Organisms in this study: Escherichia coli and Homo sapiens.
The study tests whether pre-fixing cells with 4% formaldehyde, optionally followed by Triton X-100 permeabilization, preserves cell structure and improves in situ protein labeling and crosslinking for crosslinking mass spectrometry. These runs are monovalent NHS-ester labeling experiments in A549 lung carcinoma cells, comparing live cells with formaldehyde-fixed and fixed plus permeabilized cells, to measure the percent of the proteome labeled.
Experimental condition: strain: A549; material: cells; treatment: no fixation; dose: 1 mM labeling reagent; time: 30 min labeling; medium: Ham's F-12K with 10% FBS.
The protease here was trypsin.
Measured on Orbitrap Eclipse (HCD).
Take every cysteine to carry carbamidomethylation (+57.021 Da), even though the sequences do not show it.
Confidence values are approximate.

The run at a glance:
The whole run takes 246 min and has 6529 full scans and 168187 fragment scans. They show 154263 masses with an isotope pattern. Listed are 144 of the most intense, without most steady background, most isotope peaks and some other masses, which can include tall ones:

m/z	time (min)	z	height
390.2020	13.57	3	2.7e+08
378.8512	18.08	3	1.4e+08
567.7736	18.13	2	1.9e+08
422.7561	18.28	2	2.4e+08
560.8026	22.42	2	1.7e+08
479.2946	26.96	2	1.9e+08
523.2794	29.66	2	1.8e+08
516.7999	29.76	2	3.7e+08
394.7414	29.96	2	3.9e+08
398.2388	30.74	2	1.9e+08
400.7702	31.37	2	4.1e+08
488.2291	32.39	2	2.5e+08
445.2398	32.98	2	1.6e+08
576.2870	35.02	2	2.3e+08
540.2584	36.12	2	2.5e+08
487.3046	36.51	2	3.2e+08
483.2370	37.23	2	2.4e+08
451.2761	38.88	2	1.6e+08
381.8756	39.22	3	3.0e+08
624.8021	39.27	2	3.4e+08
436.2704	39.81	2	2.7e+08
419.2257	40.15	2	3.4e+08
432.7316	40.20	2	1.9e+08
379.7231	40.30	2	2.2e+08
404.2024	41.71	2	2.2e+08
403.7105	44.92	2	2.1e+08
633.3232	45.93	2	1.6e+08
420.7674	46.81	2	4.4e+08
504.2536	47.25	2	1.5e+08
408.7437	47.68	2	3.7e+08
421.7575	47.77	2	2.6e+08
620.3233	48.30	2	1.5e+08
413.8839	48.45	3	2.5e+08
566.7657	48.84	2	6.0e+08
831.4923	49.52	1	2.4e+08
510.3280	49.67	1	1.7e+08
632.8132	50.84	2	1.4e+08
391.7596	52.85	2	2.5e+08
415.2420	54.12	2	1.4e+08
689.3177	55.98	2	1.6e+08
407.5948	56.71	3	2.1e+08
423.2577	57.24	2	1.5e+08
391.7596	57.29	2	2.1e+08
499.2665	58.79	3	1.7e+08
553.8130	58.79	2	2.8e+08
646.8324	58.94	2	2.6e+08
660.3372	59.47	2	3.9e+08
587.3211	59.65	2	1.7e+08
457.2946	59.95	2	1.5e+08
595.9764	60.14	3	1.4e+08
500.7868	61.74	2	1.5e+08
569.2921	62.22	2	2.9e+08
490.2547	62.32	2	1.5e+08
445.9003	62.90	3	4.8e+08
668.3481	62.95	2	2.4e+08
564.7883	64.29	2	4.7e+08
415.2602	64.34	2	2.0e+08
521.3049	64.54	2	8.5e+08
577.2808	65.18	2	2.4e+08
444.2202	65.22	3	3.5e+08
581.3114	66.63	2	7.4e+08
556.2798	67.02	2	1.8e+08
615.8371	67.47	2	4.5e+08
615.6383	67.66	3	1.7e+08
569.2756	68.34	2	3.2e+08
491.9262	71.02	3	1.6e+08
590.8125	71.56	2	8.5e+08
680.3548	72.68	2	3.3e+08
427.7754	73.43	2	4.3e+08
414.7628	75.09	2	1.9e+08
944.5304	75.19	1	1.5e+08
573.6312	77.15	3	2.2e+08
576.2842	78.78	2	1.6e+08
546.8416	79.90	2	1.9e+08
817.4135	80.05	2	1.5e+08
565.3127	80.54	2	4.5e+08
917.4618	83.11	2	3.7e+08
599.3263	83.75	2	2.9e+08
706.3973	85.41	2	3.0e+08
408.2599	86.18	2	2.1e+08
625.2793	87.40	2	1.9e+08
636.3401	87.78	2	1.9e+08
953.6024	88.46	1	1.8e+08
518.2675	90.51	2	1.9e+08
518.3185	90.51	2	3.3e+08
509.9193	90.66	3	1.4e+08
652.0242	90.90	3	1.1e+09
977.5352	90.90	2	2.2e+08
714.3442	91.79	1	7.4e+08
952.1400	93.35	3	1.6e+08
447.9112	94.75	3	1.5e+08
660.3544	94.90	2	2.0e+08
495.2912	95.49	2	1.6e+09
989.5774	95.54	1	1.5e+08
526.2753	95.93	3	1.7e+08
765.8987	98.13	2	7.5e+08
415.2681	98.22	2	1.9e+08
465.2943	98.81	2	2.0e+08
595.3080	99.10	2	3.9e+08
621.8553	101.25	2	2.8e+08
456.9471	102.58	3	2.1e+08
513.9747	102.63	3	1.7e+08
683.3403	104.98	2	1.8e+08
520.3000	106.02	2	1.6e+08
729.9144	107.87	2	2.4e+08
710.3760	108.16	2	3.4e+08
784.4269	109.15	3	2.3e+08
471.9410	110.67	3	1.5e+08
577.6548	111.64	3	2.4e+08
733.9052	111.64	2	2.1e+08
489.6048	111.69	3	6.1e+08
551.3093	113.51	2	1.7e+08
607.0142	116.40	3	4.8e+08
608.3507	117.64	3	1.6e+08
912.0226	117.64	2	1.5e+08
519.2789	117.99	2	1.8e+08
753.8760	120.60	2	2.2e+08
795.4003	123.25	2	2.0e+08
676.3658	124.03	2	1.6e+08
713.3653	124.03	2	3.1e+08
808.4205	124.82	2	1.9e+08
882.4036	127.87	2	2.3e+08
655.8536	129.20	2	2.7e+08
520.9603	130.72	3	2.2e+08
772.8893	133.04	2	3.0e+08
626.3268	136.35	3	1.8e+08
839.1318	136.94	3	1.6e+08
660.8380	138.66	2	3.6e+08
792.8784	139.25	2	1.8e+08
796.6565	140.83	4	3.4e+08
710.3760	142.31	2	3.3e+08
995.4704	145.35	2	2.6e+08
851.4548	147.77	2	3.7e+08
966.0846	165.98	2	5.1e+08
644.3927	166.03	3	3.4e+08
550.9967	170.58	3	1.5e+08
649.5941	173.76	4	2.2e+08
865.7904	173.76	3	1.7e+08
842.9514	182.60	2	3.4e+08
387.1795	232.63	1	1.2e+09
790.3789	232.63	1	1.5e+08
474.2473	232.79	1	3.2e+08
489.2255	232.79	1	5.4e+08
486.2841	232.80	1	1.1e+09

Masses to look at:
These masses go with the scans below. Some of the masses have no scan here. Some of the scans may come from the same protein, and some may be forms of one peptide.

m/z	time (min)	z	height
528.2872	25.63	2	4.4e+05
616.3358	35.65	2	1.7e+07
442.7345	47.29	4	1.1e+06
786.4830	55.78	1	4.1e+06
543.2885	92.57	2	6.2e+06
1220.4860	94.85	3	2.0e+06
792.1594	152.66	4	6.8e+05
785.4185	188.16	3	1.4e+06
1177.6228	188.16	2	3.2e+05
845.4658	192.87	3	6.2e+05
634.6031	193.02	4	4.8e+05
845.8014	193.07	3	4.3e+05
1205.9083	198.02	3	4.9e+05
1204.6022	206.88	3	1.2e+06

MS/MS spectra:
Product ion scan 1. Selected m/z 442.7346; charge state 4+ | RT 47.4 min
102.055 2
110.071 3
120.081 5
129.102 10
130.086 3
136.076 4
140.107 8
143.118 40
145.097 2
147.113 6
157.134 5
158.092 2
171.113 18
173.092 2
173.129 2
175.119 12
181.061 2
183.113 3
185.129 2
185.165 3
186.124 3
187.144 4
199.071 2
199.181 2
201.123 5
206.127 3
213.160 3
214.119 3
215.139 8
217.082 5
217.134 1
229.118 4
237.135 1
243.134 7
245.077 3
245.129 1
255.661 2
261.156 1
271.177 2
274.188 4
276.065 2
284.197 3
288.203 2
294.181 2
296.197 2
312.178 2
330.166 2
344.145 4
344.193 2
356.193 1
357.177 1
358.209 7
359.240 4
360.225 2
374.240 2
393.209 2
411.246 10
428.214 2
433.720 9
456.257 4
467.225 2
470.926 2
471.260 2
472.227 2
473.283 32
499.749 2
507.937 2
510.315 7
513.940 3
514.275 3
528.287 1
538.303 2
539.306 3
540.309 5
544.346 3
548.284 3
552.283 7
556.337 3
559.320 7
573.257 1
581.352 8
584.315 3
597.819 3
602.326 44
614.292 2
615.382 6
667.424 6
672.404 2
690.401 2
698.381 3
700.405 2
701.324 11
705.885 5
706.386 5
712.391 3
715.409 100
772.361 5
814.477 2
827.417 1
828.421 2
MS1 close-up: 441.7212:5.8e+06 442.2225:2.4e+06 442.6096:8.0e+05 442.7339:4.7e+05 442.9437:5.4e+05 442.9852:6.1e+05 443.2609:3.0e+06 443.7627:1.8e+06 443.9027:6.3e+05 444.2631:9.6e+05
Sequences that fit: {"LDEGLRKEDMAVHVR": "90%"}
Source protein: E3 ubiquitin-protein ligase HUWE1 (HUWE1, Q7Z6Z7)
Ions assigned:
ion	m/z
immonium E	102.06
immonium H	110.07
y1-NH3	158.09
y1	175.12
a2	201.12
y3^2	206.13
b2	229.12
y4^2	255.66
y2	274.19
a3	330.17
y3	411.25
y12^3	470.93
b8^2	471.26
y4	510.32
y13^3	513.94
y13^3 M+1	514.28
y14^3	552.28
y5	581.35
y12^2	705.89
y12^2 M+1	706.39
y6	712.39
y7	827.42

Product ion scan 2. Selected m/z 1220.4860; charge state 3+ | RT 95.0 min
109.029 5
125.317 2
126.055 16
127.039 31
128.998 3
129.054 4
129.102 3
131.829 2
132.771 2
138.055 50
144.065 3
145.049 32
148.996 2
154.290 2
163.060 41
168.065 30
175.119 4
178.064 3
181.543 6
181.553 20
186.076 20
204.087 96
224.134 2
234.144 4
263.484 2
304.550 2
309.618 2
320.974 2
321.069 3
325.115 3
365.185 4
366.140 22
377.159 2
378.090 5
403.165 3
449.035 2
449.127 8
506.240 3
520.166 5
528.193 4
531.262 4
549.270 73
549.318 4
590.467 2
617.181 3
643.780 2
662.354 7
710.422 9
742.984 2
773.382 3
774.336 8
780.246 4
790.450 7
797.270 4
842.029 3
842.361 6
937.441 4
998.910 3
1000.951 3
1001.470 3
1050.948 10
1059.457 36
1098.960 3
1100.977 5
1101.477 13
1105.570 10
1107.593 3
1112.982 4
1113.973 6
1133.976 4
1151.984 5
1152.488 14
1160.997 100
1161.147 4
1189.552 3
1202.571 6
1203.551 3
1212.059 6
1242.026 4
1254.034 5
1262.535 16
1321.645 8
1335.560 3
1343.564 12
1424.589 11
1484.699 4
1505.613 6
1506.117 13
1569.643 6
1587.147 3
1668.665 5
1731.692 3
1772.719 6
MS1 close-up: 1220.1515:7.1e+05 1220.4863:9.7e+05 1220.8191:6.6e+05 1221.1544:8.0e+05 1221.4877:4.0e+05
Sequences that fit: {"CCGAAN(HexNAc2Hex7)YTDWEKIPSMSK at M+1": "90%"}
Source protein: CD63 antigen (CD63, P08962)
Ions assigned:
ion	m/z
y1-H2O	129.10
oxonium HexNAc fragment	138.06
oxonium HexNAc fragment	144.07
oxonium HexNAc-2H2O	168.07
oxonium HexNAc-H2O	186.08
oxonium HexNAc	204.09
y2	234.14
b2	321.07
y3	365.19
oxonium HexHexNAc	366.14
b3	378.09
internal-PSMS	403.17
b4	449.13
b5	520.17
oxonium Hex2HexNAc	528.19
y5-H2O	531.26
y5	549.27
b6-NH3	617.18
y6	662.35
Y1^3	774.34
b7-NH3	780.25
y7	790.45
b7	797.27
Y2^3	842.03
Y2^3 M+1	842.36
Y0^2	1059.46
y9	1105.57
Y1^2	1161.00
Y2^2	1262.54
y11	1321.65
Y3^2	1343.56
Y4^2	1424.59
y12	1484.70
Y5^2	1505.61
Y5^2 M+1	1506.12
b13	1569.64

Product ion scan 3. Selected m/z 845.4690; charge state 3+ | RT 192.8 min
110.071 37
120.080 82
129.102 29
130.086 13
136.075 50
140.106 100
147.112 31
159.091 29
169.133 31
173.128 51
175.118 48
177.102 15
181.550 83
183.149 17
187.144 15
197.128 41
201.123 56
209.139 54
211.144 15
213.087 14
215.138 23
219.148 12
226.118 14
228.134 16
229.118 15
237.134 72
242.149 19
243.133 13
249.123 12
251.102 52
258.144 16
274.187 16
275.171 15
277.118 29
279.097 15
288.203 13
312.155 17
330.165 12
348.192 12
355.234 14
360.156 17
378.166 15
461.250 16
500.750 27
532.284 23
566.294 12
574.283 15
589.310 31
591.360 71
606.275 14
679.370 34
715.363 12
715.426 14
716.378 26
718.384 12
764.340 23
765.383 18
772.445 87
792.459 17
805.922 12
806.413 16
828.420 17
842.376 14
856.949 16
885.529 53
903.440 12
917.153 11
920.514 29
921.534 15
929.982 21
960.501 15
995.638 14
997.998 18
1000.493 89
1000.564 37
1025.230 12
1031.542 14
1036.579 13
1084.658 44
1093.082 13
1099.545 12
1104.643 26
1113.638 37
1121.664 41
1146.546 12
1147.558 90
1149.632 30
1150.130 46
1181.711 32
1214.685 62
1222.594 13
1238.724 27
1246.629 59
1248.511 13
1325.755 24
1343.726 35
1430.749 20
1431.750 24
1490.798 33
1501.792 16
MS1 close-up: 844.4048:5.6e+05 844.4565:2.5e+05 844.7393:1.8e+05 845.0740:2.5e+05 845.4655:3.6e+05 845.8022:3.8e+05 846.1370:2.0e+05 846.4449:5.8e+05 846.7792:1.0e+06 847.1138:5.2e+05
Sequences that fit: {"HVLDTLIQLAK(prop)VFPSHFTQQR": "90%"}
Source protein: E3 ubiquitin-protein ligase HUWE1 (HUWE1, Q7Z6Z7)
Ions assigned:
ion	m/z
immonium H	110.07
immonium F	120.08
y1	175.12
a2	209.14
b2	237.13
internal-LDT-H2O	312.16
internal-LDT	330.17
internal-LIQ	355.23
y8^2	500.75
y4	532.28
b5	566.29
y9^2	574.28
b6	679.37
b7	792.46
y7	903.44
b8	920.51
y8	1000.49
y18^2	1093.08
b10	1104.64
y9	1147.56
y19^2	1149.63
y19^2 M+1	1150.13
y10	1246.63
y11	1430.75
y11 M+1	1431.75
y12	1501.79

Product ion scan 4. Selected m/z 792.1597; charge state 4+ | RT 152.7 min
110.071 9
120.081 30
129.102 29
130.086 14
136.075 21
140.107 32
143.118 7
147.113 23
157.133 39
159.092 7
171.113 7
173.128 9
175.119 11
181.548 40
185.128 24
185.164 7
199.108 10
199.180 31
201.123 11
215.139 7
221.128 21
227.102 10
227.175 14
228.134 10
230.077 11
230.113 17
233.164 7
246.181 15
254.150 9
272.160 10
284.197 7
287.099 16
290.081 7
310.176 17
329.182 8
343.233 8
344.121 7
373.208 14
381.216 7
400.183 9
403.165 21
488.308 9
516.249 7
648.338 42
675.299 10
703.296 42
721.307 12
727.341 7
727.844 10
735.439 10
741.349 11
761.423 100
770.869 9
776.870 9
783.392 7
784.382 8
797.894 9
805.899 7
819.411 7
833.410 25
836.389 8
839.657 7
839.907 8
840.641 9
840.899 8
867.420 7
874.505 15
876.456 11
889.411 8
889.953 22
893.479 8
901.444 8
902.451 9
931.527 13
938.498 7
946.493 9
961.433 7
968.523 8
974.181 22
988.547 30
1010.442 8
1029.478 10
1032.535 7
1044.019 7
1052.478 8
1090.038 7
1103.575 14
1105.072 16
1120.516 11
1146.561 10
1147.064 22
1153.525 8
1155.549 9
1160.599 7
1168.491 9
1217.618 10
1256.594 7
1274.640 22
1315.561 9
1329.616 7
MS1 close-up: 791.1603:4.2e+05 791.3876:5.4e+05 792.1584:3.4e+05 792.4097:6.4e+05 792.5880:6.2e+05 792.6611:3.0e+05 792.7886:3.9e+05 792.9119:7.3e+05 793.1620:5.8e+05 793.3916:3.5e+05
Sequences that fit: {"AIMGSGKEDYTGKDVLILGGGDGGILCEIVK": "99%"}
Source protein: Spermine synthase (SMS, P52788)
Ions assigned:
ion	m/z
y1-H2O	129.10
y1-NH3	130.09
immonium Y	136.08
y1	147.11
a2	157.13
b2	185.13
internal-LGG	228.13
internal-GGD	230.08
y2	246.18
internal-ILG	284.20
internal-GGGD	287.10
y6^2	381.22
internal-LCE	403.17
y4	488.31
internal-ILCE	516.25
y5	648.34
b14^2	727.34
b14^2 M+1	727.84
y6	761.42
b15^2	776.87
b16^2	833.41
y7	874.51
b9	889.41
b17^2	889.95
y8	931.53
b18^2	946.49
y9	988.55
b10	1052.48
y10	1103.58
b24^2	1146.56
b24^2 M+1	1147.06
b11	1153.53
y11	1160.60
y12	1217.62
y13	1274.64

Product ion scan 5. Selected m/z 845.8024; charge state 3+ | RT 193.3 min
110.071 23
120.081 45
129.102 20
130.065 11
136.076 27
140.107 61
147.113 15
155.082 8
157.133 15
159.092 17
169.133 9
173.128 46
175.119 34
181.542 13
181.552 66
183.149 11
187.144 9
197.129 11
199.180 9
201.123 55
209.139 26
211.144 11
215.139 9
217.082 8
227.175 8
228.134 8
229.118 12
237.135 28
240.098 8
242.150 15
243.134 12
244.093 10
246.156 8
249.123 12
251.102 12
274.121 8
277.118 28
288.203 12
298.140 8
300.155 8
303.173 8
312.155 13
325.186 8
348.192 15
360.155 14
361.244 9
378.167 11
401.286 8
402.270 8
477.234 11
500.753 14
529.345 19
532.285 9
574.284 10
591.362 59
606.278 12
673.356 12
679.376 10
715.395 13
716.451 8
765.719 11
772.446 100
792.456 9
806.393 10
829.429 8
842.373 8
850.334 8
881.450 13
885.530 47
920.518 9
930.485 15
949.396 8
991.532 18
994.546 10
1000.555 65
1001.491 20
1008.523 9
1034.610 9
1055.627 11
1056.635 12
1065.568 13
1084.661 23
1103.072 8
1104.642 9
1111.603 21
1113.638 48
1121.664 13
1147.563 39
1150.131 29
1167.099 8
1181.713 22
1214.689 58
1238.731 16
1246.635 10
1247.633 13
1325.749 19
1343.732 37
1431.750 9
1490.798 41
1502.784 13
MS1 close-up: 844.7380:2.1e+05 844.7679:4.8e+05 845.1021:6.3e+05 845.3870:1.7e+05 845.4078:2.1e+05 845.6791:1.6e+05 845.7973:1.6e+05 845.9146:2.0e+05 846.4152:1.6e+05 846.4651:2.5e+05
Sequences that fit: {"HVLDTLIQLAK(prop)VFPSHFTQQR at M+1": "75%"}
Source protein: E3 ubiquitin-protein ligase HUWE1 (HUWE1, Q7Z6Z7), if the peptide is right
Ions assigned:
ion	m/z
immonium H	110.07
immonium F	120.08
y1	175.12
a2	209.14
b2	237.14
y2	303.17
y8^2	500.75
y4	532.29
y9^2	574.28
b6	679.38
b7	792.46
b8	920.52
b10	1104.64
y9	1147.56
y10	1246.64
y10 M+1	1247.63

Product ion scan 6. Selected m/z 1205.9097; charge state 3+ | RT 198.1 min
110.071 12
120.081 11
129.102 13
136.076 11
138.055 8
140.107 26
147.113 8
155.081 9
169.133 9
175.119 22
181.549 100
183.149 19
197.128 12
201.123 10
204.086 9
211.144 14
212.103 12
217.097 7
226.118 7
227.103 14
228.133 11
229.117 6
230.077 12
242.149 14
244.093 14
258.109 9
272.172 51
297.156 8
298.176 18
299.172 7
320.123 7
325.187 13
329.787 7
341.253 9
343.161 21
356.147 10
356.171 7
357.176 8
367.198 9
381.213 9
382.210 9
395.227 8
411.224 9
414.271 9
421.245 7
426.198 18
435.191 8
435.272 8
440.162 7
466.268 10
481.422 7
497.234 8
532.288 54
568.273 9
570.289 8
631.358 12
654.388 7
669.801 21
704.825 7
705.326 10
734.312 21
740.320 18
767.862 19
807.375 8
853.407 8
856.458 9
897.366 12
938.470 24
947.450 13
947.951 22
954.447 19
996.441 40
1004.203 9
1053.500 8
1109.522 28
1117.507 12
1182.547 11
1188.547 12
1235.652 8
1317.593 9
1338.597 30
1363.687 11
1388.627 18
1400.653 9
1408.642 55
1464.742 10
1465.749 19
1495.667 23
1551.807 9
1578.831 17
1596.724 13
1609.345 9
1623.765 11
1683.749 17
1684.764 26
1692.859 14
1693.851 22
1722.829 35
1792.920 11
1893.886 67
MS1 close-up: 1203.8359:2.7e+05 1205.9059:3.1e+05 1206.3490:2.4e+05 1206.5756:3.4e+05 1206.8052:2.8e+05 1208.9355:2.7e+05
Sequences that fit: {"EGREFDYVINDLTAVPISTSPEEDSTWEFLR": "99%"}
Source protein: Spermine synthase (SMS, P52788)
Ions assigned:
ion	m/z
immonium F	120.08
immonium Y	136.08
y1	175.12
internal-PIS	298.18
internal-IND	343.16
internal-PEE	356.15
y3	435.27
b11^2	669.80
y11^2	704.83
y11^2 M+1	705.33
b6	734.31
b13-H2O^2	767.86
b15-NH3^2	853.41
b7	897.37
y7	938.47
y16^2	947.45
y16^2 M+1	947.95
b8	996.44
y8	1053.50
b9	1109.52
y9	1182.55
b11	1338.60
y11	1408.64
y12	1495.67
y13	1596.72
b14	1623.77
y14	1683.75
y14 M+1	1684.76
b15	1722.83
y16	1893.89

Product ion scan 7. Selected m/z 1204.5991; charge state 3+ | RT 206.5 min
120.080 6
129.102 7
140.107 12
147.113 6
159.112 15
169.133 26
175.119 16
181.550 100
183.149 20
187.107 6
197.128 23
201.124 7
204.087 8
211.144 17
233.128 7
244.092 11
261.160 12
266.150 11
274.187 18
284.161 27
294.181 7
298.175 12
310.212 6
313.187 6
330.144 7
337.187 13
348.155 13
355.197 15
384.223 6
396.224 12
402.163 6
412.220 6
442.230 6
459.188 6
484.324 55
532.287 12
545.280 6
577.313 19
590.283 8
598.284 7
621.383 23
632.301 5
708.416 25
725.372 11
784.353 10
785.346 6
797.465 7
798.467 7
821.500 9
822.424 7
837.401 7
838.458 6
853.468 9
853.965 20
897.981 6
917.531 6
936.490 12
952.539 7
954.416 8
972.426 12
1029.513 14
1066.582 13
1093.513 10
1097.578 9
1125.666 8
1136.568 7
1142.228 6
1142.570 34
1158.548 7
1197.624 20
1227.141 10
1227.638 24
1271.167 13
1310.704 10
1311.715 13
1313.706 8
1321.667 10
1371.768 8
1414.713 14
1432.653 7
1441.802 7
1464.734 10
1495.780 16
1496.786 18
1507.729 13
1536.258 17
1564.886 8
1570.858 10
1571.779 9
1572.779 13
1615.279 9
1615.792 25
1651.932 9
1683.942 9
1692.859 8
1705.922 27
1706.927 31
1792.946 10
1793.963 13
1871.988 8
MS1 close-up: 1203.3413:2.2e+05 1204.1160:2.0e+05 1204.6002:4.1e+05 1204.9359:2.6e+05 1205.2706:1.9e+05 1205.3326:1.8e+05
Sequences that fit: {"SVPVSAGGEGETSPYSLEASPLGQ(deam)LMNMLSHPVIR": "35%"}
Source protein: E3 ubiquitin-protein ligase HUWE1 (HUWE1, Q7Z6Z7), if the peptide is right
Ions assigned:
ion	m/z
a2	159.11
y1	175.12
b2	187.11
internal-GGE	244.09
b3-H2O	266.15
b3	284.16
internal-SPL	298.18
internal-PVI	310.21
internal-SPY-H2O	330.14
internal-SPY	348.16
internal-PVSA	355.20
internal-PVSAG	412.22
y4	484.32
internal-PYSLE	590.28
y5	621.38
y6	708.42
y7	821.50
y15^2	853.97
y8	952.54
y9	1066.58
y20^2	1097.58
y33^3	1142.57
b13	1158.55
y10	1197.62
y22^2	1227.64
y23^2	1271.17
y11	1310.70
y11 M+1	1311.72
y24^2	1321.67
y26^2	1414.71
y13	1496.79
y28^2	1507.73
y29^2	1536.26
y30^2	1571.78
y31^2	1615.28
y31^2 M+1	1615.79
y15	1706.93
y16	1793.96

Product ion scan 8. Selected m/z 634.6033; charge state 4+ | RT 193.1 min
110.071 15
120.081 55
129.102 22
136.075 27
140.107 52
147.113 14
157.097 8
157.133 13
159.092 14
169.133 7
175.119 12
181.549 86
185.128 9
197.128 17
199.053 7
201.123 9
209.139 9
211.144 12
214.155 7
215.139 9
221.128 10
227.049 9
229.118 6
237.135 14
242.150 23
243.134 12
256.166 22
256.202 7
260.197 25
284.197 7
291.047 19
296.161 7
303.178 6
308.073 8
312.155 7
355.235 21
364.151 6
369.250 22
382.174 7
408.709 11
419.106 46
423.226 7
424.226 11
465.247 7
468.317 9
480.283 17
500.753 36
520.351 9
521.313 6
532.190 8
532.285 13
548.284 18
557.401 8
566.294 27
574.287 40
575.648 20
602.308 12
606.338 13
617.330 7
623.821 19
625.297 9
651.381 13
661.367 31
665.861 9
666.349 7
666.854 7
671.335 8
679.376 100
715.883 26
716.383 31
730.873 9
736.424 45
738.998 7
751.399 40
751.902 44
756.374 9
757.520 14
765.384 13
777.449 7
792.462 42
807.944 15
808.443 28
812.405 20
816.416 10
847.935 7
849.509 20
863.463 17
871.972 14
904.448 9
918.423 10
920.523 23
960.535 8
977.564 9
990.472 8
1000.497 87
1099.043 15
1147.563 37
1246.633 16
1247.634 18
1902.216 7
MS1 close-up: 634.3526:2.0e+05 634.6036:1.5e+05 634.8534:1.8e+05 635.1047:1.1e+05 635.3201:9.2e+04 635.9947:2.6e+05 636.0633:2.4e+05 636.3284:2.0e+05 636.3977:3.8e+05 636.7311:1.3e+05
Sequences that fit: {"HVLDTLIQLAK(prop)VFPSHFTQQR at M+1": "90%"}
Source protein: E3 ubiquitin-protein ligase HUWE1 (HUWE1, Q7Z6Z7)
Ions assigned:
ion	m/z
immonium H	110.07
immonium F	120.08
internal-LA-CO	157.13
y1	175.12
internal-LA	185.13
internal-TL-H2O	197.13
internal-LD-CO	201.12
a2	209.14
internal-IQ-CO	214.16
internal-TL	215.14
internal-LD	229.12
b2	237.14
internal-IQ	242.15
internal-AK(prop)	256.17
internal-K(prop)V-CO	256.20
internal-K(prop)V	284.20
y2	303.18
internal-LIQ	355.24
internal-LAK(prop)	369.25
y6^2	408.71
b4	465.25
internal-LIQL	468.32
y8^2	500.75
y4	532.29
b5-H2O	548.28
b5	566.29
y9^2	574.29
y10^2	623.82
a6	651.38
b6-H2O	661.37
b6	679.38
y11^2	715.88
y11^2 M+1	716.38
y12^2	751.40
y12^2 M+1	751.90
b7	792.46
y13^2	807.94
y13^2 M+1	808.44
y6	816.42
y14-NH3^2	863.46
y14^2	871.97
b8	920.52
y8	1000.50
y9	1147.56
y10	1246.63
y10 M+1	1247.63

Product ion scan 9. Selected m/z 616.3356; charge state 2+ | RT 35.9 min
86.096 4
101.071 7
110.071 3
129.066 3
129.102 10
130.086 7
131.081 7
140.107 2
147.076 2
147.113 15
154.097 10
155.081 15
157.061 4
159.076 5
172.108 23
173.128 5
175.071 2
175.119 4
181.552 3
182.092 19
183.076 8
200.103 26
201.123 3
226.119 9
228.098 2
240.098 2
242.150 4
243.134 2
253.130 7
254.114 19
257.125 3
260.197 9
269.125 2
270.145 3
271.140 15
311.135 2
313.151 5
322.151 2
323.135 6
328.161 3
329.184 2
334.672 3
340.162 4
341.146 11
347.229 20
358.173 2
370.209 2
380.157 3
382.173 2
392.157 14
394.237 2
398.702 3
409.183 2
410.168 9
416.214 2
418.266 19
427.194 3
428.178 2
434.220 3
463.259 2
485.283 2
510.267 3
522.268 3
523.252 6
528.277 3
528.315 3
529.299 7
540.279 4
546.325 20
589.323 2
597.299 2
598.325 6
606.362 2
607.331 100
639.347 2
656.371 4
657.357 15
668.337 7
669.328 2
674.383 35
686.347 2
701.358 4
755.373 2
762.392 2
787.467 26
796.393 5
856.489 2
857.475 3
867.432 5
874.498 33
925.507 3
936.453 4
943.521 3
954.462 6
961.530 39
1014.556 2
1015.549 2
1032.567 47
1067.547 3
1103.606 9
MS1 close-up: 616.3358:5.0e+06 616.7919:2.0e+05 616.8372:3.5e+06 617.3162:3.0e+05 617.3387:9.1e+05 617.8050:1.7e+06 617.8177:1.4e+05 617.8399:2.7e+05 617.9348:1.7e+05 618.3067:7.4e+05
Sequences that fit: {"QAASSLQQASLK": "99%"}
Source protein: Stress-70 protein, mitochondrial (HSPA9, P38646)
Ions assigned:
ion	m/z
immonium L/I	86.10
a1	101.07
y1-H2O	129.10
y1-NH3	130.09
internal-AS-CO	131.08
internal-SS-CO	147.08
y1	147.11
internal-SS-H2O	157.06
internal-AS	159.08
a2	172.11
internal-SL-CO	173.13
internal-SS	175.07
b2-H2O	182.09
b2-NH3	183.08
b2	200.10
internal-SL	201.12
internal-LQ	242.15
b3-H2O	253.13
b3-NH3	254.11
internal-QQ	257.13
y2	260.20
b3	271.14
internal-QQA	328.16
y6-NH3^2	329.18
b4-H2O	340.16
b4-NH3	341.15
y3	347.23
b4	358.17
internal-LQQ	370.21
y7^2	394.24
internal-SSLQ	416.21
y4	418.27
b5-H2O	427.19
b5-NH3	428.18
y5-H2O	528.32
y5-NH3	529.30
b6-H2O	540.28
y5	546.33
precursor-H2O^2	607.33
y6-H2O	656.37
y6-NH3	657.36
b7-H2O	668.34
y6	674.38
b7	686.35
y7	787.47
b8-H2O	796.39
y8-H2O	856.49
y8-NH3	857.48
b9-H2O	867.43
y8	874.50
y9-H2O	943.52
b10-H2O	954.46
y9	961.53
y10-H2O	1014.56
y10-NH3	1015.55
y10	1032.57
b11-H2O	1067.55
y11	1103.61

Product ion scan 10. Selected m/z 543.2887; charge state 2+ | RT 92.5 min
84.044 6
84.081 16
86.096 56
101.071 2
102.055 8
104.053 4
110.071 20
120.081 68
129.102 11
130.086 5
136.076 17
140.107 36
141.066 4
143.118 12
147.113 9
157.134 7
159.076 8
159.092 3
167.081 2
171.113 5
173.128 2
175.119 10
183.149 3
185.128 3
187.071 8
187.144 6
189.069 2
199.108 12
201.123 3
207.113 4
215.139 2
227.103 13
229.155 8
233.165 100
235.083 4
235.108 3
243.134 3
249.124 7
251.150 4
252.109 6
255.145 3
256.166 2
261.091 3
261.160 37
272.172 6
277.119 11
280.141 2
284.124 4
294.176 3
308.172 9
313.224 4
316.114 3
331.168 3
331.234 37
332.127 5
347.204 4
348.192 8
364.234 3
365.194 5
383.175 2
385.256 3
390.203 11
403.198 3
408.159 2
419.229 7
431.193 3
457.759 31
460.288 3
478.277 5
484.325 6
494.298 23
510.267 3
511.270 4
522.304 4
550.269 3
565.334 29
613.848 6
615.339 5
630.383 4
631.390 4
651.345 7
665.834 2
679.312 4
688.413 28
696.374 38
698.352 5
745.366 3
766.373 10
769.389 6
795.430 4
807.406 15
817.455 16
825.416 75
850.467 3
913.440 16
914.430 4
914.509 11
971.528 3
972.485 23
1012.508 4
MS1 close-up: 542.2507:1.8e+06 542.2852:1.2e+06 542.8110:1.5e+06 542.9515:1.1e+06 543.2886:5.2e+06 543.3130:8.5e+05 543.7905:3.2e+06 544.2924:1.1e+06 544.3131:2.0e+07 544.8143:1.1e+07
Sequences that fit: {"LFEMAYK(prop)K": "90%"}
Source protein: Stress-70 protein, mitochondrial (HSPA9, P38646)
Ions assigned:
ion	m/z
immonium E-H2O	84.04
immonium K-NH3	84.08
immonium L/I	86.10
immonium E	102.06
immonium M	104.05
immonium F	120.08
y1-H2O	129.10
y1-NH3	130.09
immonium Y	136.08
y1	147.11
internal-AY-CO	207.11
a2	233.17
internal-AY	235.11
internal-FE-CO	249.12
internal-EM	261.09
b2	261.16
internal-FE	277.12
y2-H2O	313.22
y2	331.23
internal-EMA	332.13
internal-YK(prop)	348.19
b3	390.20
internal-FEM	408.16
internal-AYK(prop)	419.23
y3	494.30
internal-MAYK(prop)	550.27
y4	565.33
y5	696.37
y6-H2O	807.41
y6	825.42
y7	972.49

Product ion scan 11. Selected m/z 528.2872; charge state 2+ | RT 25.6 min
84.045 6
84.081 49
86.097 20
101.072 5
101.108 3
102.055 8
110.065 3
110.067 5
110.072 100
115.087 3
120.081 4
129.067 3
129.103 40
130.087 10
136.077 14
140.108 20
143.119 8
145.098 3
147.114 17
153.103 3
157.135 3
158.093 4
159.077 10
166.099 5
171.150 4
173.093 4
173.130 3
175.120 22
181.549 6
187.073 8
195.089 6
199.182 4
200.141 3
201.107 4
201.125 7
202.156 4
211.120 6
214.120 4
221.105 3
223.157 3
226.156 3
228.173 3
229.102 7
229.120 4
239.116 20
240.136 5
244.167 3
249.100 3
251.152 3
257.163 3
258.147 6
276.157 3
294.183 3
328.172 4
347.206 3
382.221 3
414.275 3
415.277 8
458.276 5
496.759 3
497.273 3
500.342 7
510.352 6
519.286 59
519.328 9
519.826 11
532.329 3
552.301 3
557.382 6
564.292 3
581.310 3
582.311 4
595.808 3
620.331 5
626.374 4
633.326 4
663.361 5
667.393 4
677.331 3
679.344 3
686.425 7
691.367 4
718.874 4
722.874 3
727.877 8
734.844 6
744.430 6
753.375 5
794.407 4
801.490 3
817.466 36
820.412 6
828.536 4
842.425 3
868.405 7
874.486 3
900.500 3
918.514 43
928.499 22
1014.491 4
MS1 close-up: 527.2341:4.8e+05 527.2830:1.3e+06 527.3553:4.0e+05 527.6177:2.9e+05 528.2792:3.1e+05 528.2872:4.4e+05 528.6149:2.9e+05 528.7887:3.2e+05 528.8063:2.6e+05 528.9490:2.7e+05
Sequences that fit: {"HTMEK(prop)VVR": "90%"}
Source protein: E3 ubiquitin-protein ligase HUWE1 (HUWE1, Q7Z6Z7)
Ions assigned:
ion	m/z
immonium E-H2O	84.05
immonium E	102.06
immonium H	110.07
y1-NH3	158.09
y1	175.12
a2	211.12
b2-H2O	221.11
b2	239.12
y2-NH3	257.16
precursor-H2O^2	519.29
y4	557.38
y5	686.43
y6	817.47
y7-H2O	900.50
y7	918.51

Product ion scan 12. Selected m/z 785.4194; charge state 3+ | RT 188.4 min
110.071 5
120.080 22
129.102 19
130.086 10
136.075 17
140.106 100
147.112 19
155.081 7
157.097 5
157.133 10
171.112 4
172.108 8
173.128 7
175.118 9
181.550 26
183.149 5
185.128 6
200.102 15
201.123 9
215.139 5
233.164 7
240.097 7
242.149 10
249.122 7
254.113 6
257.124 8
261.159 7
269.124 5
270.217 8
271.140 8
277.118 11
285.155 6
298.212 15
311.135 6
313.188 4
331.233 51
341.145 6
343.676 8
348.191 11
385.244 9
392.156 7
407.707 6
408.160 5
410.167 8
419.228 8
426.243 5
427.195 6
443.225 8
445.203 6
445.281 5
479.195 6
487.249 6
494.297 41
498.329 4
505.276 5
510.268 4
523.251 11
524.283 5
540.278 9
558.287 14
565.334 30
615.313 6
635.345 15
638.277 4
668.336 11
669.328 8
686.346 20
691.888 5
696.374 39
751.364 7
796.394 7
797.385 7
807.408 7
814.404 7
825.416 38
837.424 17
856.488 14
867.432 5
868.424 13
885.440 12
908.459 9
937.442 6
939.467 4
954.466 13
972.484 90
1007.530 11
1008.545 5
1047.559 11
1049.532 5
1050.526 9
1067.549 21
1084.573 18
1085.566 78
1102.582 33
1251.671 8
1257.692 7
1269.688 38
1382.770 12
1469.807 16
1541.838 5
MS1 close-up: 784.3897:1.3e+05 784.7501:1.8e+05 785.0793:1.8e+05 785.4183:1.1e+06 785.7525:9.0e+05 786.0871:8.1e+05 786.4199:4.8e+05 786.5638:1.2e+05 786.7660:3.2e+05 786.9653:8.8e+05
Relative to scan 10, this peptide measures about 1268.67 Da heavier. Recurring here: that scan's y1, y2, y3, y4, y5 and y6.
Sequences that fit: {"QAASSLQQASLK(prop)LFEMAYK(prop)K": "90%"}
Source protein: Stress-70 protein, mitochondrial (HSPA9, P38646)
Ions assigned:
ion	m/z
immonium F	120.08
y1-H2O	129.10
y1-NH3	130.09
immonium Y	136.08
y1	147.11
a2	172.11
internal-SL-CO	173.13
b2	200.10
internal-SL	201.12
internal-LF-CO	233.16
internal-LQ	242.15
internal-FE-CO	249.12
b3-NH3	254.11
internal-QQ	257.12
internal-LF	261.16
internal-LK(prop)-CO	270.22
b3	271.14
internal-FE	277.12
internal-LK(prop)	298.21
y2	331.23
b4-NH3	341.15
internal-YK(prop)	348.19
internal-SLK(prop)	385.24
internal-FEM	408.16
internal-AYK(prop)	419.23
b5-H2O	427.20
b5	445.20
internal-K(prop)LF	445.28
internal-FEMA	479.20
y3	494.30
internal-SLK(prop)L	498.33
b6-H2O	540.28
b6	558.29
y4	565.33
b12^2	635.35
b7-H2O	668.34
b7	686.35
b13^2	691.89
y5	696.37
b8-H2O	796.39
b8-NH3	797.39
y6-H2O	807.41
b8	814.40
y6	825.42
b9-H2O	867.43
b9	885.44
b10-H2O	954.47
b11-H2O	1067.55
b11	1085.57
b12-H2O	1251.67
b12	1269.69
b13	1382.77
y11	1469.81

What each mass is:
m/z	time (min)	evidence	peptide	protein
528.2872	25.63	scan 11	HTMEK(prop)VVR	HUWE1
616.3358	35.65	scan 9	QAASSLQQASLK	HSPA9
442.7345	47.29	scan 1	LDEGLRKEDMAVHVR	HUWE1
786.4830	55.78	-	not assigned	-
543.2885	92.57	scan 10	LFEMAYK(prop)K	HSPA9
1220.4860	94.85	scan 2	CCGAAN(HexNAc2Hex7)YTDWEKIPSMSK at M+1	CD63
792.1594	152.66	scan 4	AIMGSGKEDYTGKDVLILGGGDGGILCEIVK	SMS
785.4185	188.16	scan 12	QAASSLQQASLK(prop)LFEMAYK(prop)K	HSPA9
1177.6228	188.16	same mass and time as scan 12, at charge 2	QAASSLQQASLK(prop)LFEMAYK(prop)K	HSPA9
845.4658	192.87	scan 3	HVLDTLIQLAK(prop)VFPSHFTQQR	HUWE1
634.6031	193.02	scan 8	HVLDTLIQLAK(prop)VFPSHFTQQR at M+1	HUWE1
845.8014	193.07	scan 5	HVLDTLIQLAK(prop)VFPSHFTQQR at M+1 (uncertain)	HUWE1, if the peptide is right
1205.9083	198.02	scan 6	EGREFDYVINDLTAVPISTSPEEDSTWEFLR	SMS
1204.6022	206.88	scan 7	SVPVSAGGEGETSPYSLEASPLGQ(deam)LMNMLSHPVIR (only a guess)	HUWE1, if the peptide is right

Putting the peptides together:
- Scans 1, 3, 8 and 11: 3 peptides of E3 ubiquitin-protein ligase HUWE1 (HUWE1, Q7Z6Z7). These scans cover residues 1836-1843, 3335-3355 and 4008-4022 of its 4374 residues. Scans 5 and 7 may belong here too.
- Scans 4 and 6: 2 peptides of Spermine synthase (SMS, P52788). These scans cover residues 180-210 and 266-296 of its 366 residues.
- Scans 9, 10 and 12: 3 peptides of Stress-70 protein, mitochondrial (HSPA9, P38646). These scans cover residues 635-654 of its 679 residues.